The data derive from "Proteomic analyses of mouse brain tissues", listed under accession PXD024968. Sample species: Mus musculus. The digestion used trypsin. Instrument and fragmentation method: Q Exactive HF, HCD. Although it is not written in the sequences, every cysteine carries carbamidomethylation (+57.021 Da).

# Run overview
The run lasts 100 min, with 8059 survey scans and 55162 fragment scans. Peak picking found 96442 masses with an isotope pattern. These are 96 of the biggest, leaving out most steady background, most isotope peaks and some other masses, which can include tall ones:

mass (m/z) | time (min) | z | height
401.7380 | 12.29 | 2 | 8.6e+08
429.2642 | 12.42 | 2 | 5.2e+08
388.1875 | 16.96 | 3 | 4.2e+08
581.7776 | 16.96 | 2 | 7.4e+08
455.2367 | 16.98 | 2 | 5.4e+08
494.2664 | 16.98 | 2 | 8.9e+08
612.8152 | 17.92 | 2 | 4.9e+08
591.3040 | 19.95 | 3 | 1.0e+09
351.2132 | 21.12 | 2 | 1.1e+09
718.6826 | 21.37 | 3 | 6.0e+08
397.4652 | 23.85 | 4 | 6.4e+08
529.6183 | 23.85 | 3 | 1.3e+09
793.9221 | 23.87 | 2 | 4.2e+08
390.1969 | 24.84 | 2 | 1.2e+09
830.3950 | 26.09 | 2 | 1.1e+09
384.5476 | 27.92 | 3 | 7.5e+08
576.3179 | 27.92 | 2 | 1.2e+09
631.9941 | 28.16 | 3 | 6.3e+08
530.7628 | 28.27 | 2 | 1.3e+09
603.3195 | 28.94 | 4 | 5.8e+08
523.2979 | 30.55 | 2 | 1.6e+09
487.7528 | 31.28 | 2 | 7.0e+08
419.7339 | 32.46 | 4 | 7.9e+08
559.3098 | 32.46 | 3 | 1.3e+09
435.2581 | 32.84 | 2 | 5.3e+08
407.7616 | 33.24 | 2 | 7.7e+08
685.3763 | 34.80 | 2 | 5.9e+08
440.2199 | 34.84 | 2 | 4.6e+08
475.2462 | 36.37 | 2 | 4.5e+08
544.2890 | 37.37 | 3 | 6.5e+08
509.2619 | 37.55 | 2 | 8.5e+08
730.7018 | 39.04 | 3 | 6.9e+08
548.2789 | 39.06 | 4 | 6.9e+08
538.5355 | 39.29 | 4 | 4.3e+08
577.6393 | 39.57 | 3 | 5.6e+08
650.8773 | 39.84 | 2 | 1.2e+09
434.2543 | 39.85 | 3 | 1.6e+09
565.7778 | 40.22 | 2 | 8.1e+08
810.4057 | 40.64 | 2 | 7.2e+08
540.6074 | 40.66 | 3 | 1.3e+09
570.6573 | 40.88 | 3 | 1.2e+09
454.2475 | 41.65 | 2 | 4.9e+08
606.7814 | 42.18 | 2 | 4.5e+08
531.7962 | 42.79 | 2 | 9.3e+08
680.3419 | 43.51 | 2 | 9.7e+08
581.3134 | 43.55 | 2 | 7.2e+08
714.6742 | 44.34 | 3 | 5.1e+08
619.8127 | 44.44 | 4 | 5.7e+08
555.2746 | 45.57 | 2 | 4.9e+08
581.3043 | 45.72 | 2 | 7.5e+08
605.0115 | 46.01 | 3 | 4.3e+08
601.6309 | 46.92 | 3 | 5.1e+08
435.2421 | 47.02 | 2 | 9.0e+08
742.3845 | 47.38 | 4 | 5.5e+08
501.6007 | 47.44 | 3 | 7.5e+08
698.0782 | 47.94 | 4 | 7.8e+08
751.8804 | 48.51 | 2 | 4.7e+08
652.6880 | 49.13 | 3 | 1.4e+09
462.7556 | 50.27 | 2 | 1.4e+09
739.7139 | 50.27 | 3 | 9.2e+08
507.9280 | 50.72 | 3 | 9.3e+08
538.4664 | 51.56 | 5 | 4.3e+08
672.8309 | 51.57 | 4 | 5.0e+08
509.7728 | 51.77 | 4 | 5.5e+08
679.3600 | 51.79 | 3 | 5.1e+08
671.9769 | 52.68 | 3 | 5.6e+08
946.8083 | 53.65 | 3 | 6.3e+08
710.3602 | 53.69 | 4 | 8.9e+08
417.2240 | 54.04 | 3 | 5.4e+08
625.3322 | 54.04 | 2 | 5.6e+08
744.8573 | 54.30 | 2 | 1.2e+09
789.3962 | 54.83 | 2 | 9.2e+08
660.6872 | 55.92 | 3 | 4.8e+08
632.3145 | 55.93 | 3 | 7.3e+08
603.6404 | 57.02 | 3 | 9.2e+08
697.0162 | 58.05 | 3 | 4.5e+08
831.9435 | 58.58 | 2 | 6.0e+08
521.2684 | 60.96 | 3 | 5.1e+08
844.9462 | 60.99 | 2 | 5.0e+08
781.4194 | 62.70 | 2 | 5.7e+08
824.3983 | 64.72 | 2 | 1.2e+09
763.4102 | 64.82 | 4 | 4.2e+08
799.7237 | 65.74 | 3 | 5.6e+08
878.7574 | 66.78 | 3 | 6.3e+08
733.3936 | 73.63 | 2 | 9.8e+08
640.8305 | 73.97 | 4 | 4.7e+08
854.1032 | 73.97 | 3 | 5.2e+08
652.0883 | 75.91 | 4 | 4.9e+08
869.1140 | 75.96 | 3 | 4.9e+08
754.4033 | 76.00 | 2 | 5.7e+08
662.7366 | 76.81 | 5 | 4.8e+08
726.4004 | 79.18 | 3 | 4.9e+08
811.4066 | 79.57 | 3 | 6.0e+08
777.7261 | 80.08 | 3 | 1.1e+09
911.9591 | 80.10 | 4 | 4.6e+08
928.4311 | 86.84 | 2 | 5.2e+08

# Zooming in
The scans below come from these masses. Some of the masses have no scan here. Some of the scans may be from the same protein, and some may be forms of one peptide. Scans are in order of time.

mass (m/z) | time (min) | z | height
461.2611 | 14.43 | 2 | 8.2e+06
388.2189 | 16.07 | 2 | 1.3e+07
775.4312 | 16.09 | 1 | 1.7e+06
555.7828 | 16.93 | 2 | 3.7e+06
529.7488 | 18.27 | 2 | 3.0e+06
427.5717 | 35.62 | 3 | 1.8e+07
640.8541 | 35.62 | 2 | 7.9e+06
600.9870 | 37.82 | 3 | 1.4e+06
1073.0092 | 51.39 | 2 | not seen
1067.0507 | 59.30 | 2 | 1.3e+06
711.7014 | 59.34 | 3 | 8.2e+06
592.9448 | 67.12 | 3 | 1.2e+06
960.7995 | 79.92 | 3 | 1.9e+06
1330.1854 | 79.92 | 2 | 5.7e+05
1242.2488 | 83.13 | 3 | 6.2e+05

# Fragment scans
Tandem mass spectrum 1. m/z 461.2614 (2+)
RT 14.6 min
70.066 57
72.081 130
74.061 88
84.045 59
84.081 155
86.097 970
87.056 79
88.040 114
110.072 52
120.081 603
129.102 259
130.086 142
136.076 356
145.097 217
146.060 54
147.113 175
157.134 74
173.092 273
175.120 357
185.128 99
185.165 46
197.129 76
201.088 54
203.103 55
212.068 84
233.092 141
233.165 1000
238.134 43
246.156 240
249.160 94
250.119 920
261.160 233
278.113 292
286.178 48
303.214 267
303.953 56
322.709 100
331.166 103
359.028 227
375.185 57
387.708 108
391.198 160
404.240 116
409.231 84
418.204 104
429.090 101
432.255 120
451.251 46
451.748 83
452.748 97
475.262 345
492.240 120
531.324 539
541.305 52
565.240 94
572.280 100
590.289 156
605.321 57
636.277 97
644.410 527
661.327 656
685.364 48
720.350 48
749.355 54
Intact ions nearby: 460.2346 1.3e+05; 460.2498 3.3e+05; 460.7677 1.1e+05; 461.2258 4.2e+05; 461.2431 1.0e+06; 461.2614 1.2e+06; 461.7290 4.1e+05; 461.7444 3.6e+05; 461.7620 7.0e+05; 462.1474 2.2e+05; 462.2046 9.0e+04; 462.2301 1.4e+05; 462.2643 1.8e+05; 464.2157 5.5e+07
Annotation:
175.120,y1
303.214,y2
432.255,y3
531.324,y4
644.410,y5
322.709,y5^2
404.240,y6^2
278.113,b2
391.198,b3
87.056,a1
250.119,a2
452.748,p-NH3^2
72.081,immonium V
84.045,immonium E-H2O
84.081,immonium K-NH3
86.097,immonium L/I
136.076,immonium Y
Proposed sequence: NYIVEKR [confident, 99%]
Source protein: Titin (Ttn, A2ASS6)

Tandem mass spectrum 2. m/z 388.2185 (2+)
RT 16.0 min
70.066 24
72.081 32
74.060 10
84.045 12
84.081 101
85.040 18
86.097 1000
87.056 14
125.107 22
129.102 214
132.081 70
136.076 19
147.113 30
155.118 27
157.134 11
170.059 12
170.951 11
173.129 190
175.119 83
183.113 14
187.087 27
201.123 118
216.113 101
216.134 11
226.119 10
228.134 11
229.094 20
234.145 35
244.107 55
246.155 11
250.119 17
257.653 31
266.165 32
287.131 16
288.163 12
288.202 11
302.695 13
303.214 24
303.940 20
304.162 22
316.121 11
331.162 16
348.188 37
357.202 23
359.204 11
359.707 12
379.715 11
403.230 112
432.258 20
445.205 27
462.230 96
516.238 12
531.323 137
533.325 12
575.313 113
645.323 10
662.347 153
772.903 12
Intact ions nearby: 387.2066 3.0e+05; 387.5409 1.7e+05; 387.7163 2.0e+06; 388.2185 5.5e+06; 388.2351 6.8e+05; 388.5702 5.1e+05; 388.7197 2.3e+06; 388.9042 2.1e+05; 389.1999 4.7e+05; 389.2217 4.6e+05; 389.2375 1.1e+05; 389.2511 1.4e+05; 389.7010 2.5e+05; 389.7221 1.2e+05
Annotation:
147.113,y1
234.145,y2
348.188,y3
462.230,y4
575.313,y5
288.163,y5^2
662.347,y6
201.123,b2
129.102,y1-H2O
216.134,y2-H2O
331.162,y3-NH3
445.205,y4-NH3
645.323,y6-NH3
183.113,b2-H2O
173.129,a2
228.134,int. IN
229.094,int. NN
84.081,immonium K-NH3
86.097,immonium L/I
87.056,immonium N
Proposed sequence: LSINNSK [confident, 99%]
Source protein: Titin (Ttn, A2ASS6)

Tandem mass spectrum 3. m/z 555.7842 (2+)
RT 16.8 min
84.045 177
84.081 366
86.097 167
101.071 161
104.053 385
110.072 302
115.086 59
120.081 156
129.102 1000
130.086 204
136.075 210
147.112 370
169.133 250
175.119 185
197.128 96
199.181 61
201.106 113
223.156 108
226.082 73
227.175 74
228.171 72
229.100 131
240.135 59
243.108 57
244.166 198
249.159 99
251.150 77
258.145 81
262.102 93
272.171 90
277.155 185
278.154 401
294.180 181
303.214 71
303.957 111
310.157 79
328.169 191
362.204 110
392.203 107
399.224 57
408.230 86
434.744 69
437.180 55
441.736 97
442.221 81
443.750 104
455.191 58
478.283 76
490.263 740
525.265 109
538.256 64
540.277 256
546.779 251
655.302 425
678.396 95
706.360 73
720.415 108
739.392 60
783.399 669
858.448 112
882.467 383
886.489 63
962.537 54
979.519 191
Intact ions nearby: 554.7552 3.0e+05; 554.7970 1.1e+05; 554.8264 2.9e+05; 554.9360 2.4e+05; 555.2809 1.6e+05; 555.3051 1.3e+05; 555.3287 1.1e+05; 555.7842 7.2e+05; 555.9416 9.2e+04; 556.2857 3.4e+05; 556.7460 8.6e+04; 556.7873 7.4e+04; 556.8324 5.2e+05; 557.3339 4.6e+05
Annotation:
175.119,y1
540.277,y4
655.302,y5
783.399,y6
392.203,y6^2
882.467,y7
441.736,y7^2
979.519,y8
490.263,y8^2
229.100,b2
328.169,b3
310.157,b3-H2O
201.106,a2
546.779,p-H2O^2
84.081,immonium K-NH3
104.053,immonium M
136.075,immonium Y
Proposed sequence: MPVKDTTYR [confident, 99%]
Source protein: Titin (Ttn, A2ASS6)

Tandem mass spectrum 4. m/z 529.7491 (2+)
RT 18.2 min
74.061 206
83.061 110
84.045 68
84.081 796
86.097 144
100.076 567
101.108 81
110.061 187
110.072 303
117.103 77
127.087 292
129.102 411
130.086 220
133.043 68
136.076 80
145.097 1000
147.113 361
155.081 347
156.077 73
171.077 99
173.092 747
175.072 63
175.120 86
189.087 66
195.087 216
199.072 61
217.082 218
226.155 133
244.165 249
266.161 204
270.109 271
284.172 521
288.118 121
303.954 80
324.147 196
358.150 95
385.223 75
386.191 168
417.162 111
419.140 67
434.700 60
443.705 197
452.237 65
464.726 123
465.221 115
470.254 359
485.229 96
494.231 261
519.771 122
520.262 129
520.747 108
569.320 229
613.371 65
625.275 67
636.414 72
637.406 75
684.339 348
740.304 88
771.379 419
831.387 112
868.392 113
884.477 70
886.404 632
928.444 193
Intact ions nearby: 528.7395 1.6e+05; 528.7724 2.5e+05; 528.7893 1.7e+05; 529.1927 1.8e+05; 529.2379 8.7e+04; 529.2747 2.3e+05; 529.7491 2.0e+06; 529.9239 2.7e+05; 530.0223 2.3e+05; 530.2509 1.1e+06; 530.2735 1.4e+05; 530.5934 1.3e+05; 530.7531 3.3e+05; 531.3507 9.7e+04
Annotation:
147.113,y1
284.172,y2
470.254,y3
569.320,y4
684.339,y5
771.379,y6
386.191,y6^2
886.404,y7
443.705,y7^2
494.231,y8^2
173.092,b2
288.118,b3
129.102,y1-H2O
130.086,y1-NH3
266.161,y2-H2O
868.392,y7-H2O
434.700,y7-H2O^2
485.229,y8-H2O^2
155.081,b2-H2O
270.109,b3-H2O
145.097,a2
520.747,p-H2O^2
189.087,int. TD-CO
199.072,int. TD-H2O
217.082,int. TD
324.147,int. WH
417.162,int. DSDV
419.140,int. TDSD
74.061,immonium T
84.081,immonium K-NH3
101.108,immonium K
110.072,immonium H
Proposed sequence: ATDSDVWHK [confident, 99%]
Source protein: Titin (Ttn, A2ASS6)

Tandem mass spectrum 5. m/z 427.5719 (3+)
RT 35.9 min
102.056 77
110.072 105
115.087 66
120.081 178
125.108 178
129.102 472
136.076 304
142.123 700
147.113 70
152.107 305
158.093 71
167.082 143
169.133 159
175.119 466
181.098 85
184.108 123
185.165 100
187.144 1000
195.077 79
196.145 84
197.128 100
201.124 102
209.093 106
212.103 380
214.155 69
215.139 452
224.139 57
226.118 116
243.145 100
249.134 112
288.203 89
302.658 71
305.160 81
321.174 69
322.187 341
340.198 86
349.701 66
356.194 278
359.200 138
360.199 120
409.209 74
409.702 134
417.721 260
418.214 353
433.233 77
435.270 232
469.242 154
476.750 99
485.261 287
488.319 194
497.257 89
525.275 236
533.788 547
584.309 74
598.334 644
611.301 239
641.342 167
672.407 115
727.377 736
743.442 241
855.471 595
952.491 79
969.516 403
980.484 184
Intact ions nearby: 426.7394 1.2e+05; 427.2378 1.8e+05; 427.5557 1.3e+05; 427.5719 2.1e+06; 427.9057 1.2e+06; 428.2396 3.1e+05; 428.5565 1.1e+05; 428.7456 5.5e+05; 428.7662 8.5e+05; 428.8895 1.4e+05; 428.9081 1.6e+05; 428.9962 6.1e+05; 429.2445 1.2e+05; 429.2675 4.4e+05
Annotation:
175.119,y1
322.187,y2
435.270,y3
598.334,y4
727.377,y5
855.471,y6
969.516,y7
485.261,y7^2
533.788,y8^2
356.194,y8^3
584.309,y9^2
215.139,b2
158.093,y1-NH3
305.160,y2-NH3
952.491,y7-NH3
476.750,y7-NH3^2
525.275,y8-NH3^2
197.128,b2-H2O
409.209,b4-NH3
187.144,a2
184.108,int. PN-CO
212.103,int. PN
243.145,int. NK
340.198,int. PNK
469.242,int. PNKE
102.056,immonium E
120.081,immonium F
136.076,immonium Y
Proposed sequence: LTPNKEYIFR [confident, 99%]
Source protein: Titin (Ttn, A2ASS6)

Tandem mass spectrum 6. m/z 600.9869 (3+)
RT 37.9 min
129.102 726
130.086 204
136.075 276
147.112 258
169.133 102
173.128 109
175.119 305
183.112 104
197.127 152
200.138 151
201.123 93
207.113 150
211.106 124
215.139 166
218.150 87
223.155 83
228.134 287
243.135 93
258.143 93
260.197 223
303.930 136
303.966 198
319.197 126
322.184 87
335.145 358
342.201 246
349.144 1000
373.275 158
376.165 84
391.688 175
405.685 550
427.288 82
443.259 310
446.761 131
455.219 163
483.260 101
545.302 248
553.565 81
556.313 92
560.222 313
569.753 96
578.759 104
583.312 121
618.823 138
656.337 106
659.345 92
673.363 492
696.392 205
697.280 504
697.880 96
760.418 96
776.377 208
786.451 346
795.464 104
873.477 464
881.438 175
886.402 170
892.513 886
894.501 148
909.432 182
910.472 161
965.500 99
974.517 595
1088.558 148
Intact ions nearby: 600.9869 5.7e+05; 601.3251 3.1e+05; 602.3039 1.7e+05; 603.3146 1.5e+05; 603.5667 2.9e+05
Annotation:
147.112,y1
218.150,y2
319.197,y3
583.312,y5
696.392,y6
795.464,y7
892.513,y8
446.761,y8^2
560.222,b4
697.280,b5
349.144,b5^2
405.685,b6^2
909.432,b7
455.219,b7^2
129.102,y1-H2O
130.086,y1-NH3
200.138,y2-H2O
201.123,y2-NH3
881.438,a7
136.075,immonium Y
Proposed sequence: RCNEHLVPVLTYTAK [confident, 99%]
Source protein: Titin (Ttn, A2ASS6)

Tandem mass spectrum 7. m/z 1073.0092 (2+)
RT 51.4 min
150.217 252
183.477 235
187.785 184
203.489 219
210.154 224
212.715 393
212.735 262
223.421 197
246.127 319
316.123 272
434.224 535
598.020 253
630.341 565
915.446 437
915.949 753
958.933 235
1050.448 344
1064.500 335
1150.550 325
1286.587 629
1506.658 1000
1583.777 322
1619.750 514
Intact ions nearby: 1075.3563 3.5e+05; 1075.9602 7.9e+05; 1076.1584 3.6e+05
Annotation:
434.224,y4
630.341,y6
1050.448,y9
1286.587,y11
1506.658,y13
1619.750,y14
915.446,y16^2
316.123,b4
1064.500,p-NH3^2
915.949,y16^2+i
Proposed sequence: NGGSPIIGYHVEMCPVGTEK [fairly confident, 90%]
Source protein: Titin (Ttn, A2ASS6)

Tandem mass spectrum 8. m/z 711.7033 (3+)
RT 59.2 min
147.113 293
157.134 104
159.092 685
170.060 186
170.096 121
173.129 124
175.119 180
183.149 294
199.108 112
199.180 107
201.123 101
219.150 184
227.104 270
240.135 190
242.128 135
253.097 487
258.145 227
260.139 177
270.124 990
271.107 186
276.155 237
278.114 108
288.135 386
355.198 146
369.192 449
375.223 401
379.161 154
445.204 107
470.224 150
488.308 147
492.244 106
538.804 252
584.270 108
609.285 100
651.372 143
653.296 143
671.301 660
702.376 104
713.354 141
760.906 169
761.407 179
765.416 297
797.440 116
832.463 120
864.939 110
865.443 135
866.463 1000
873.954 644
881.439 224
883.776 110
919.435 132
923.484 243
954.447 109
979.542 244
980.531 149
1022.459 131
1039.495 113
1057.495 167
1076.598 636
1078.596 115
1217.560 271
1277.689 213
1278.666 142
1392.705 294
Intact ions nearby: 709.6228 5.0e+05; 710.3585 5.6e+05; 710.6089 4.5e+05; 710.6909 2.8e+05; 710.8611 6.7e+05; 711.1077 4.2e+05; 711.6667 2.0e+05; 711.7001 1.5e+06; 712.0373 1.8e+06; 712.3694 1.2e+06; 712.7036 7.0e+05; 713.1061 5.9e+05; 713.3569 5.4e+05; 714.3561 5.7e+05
Annotation:
147.113,y1
276.155,y2
375.223,y3
488.308,y4
651.372,y5
765.416,y6
866.463,y7
979.542,y8
1076.598,y9
538.804,y9^2
1392.705,y13
760.906,y14^2
873.954,y16^2
923.484,y17^2
288.135,b2
1057.495,b10
258.145,y2-H2O
864.939,y16-H2O^2
865.443,y16-NH3^2
270.124,b2-H2O
369.192,b3-H2O
260.139,a2
173.129,int. TV-CO
199.108,int. PE-CO
201.123,int. TV
227.104,int. PE
278.114,int. NY
355.198,int. PEK
379.161,int. TNY
470.224,int. PEKD
492.244,int. ITNY
584.270,int. PEKDGG
159.092,immonium W
761.407,y14^2+i
Proposed sequence: WTVPEKDGGSPITNYIVEK [confident, 99%]
Source protein: Titin (Ttn, A2ASS6)

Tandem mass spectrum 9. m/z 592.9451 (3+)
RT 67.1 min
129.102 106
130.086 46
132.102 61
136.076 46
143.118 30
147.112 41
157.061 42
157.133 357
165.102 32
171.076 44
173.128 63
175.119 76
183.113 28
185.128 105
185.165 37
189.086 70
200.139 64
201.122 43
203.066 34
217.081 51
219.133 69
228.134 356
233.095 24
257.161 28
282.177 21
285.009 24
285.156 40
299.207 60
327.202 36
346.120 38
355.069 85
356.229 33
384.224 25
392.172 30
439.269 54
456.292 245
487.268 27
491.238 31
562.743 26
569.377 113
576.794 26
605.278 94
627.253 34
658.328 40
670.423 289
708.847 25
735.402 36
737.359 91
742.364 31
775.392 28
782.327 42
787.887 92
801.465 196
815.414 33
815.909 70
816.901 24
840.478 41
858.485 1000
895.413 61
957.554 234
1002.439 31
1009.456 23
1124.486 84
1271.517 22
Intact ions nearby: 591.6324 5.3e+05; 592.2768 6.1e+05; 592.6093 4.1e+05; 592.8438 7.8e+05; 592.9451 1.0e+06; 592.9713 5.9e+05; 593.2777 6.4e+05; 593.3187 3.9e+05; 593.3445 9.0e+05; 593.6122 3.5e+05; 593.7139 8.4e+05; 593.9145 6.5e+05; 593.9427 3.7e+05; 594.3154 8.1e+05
Annotation:
175.119,y1
392.172,y3
491.238,y4
605.278,y5
775.392,y7
576.794,y10^2
658.328,y11^2
708.847,y12^2
737.359,y13^2
787.887,y14^2
203.066,b2
1002.439,b9
136.076,immonium Y
Proposed sequence: SDTGTYIIEAVNVCGR and a sodium ion in place of a proton (+21.982 Da), position not fixed by the fragments [tentative, 40%]
Source protein: Titin (Ttn, A2ASS6), if the peptide is right

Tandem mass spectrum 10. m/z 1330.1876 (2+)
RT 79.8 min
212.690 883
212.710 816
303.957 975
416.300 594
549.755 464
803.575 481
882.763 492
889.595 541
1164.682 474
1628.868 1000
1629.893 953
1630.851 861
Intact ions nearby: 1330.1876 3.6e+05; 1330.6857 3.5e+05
Annotation:
416.300,y3
1628.868,y14
Proposed sequence: APCSVSVLDTPGPPINFVFEDIRK at M+1 [tentative, 60%]
Source protein: Titin (Ttn, A2ASS6), if the peptide is right

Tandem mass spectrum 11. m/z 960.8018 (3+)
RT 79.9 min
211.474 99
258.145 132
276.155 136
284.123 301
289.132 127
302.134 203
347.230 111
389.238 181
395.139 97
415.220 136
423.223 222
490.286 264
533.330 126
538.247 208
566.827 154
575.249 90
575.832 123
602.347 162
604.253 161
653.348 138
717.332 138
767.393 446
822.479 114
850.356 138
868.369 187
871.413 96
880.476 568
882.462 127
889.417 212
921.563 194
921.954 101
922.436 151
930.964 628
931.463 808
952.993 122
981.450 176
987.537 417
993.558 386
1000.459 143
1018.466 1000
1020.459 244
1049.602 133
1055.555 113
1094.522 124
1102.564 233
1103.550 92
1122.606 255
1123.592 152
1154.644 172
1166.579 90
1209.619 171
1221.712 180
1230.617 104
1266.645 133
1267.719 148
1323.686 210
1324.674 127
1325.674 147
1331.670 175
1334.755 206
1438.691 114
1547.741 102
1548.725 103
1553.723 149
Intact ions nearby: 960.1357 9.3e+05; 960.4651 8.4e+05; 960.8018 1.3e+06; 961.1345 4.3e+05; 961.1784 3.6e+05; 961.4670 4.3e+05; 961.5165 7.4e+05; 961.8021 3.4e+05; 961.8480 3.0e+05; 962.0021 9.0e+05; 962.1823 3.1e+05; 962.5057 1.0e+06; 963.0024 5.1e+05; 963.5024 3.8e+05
Annotation:
276.155,y2
389.238,y3
490.286,y4
653.348,y5
767.393,y6
880.476,y7
993.558,y8
1122.606,y9
1209.619,y10
1266.645,y11
1323.686,y12
1438.691,y13
1553.723,y14
930.964,y17^2
302.134,b3
415.220,b4
575.249,b5
889.417,b7
1018.466,b8
258.145,y2-H2O
921.954,y17-H2O^2
922.436,y17-NH3^2
284.123,b3-H2O
871.413,b7-H2O
1000.459,b8-H2O
289.132,int. CK
423.223,int. PPLD
538.247,int. PPLDD
604.253,int. CKWE
931.463,y17^2+i
Proposed sequence: DSVLCKWEPPLDDGGSEIINYTLEK at M+2 [confident, 99%]
Source protein: Titin (Ttn, A2ASS6)

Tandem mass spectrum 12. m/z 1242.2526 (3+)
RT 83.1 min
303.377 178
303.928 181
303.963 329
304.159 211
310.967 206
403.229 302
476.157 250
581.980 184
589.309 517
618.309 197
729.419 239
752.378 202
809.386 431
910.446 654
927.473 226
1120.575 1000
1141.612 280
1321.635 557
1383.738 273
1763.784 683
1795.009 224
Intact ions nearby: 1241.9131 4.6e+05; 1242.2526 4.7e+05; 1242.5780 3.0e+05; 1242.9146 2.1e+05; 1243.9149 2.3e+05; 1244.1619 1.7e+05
Annotation:
304.159,y2
403.229,y3
589.309,y4
752.378,y5
809.386,y6
910.446,y7
1120.575,y9
1321.635,y12
1763.784,y16
1383.738,b13
476.157,int. WCE
Proposed sequence: LEPSDITKDAVTLTWCEPDDDGGSPITGYWVER at M+2 [fairly confident, 90%]
Source protein: Titin (Ttn, A2ASS6)

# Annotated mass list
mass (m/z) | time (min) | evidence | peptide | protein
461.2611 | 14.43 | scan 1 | NYIVEKR | Ttn
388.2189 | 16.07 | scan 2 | LSINNSK | Ttn
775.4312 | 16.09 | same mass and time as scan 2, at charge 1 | LSINNSK | Ttn
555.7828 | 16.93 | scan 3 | MPVKDTTYR | Ttn
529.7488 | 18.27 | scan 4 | ATDSDVWHK | Ttn
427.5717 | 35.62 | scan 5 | LTPNKEYIFR | Ttn
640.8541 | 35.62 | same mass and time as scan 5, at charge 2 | LTPNKEYIFR | Ttn
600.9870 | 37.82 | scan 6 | RCNEHLVPVLTYTAK | Ttn
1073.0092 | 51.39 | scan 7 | NGGSPIIGYHVEMCPVGTEK | Ttn
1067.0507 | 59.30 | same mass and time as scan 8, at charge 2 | WTVPEKDGGSPITNYIVEK | Ttn
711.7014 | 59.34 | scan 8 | WTVPEKDGGSPITNYIVEK | Ttn
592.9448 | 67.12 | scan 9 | SDTGTYIIEAVNVCGR plus a sodium ion in place of a proton (+21.982 Da), site not determined (only a guess) | Ttn, if the peptide is right
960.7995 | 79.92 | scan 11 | DSVLCKWEPPLDDGGSEIINYTLEK at M+2 | Ttn
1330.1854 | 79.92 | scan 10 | APCSVSVLDTPGPPINFVFEDIRK at M+1 (uncertain) | Ttn, if the peptide is right
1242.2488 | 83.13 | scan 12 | LEPSDITKDAVTLTWCEPDDDGGSPITGYWVER at M+2 | Ttn

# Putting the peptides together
- Scans 1, 2, 3, 4, 5, 6, 7, 8, 11 and 12: 10 peptides of Titin (Ttn, A2ASS6). These scans cover residues 15613-15621, 15636-15645, 15678-15710, 15724-15732, 15893-15912, 16100-16119, 16417-16431, 16543-16549 and 16605-16629 of its 35213 residues. Scans 9 and 10 may belong here too.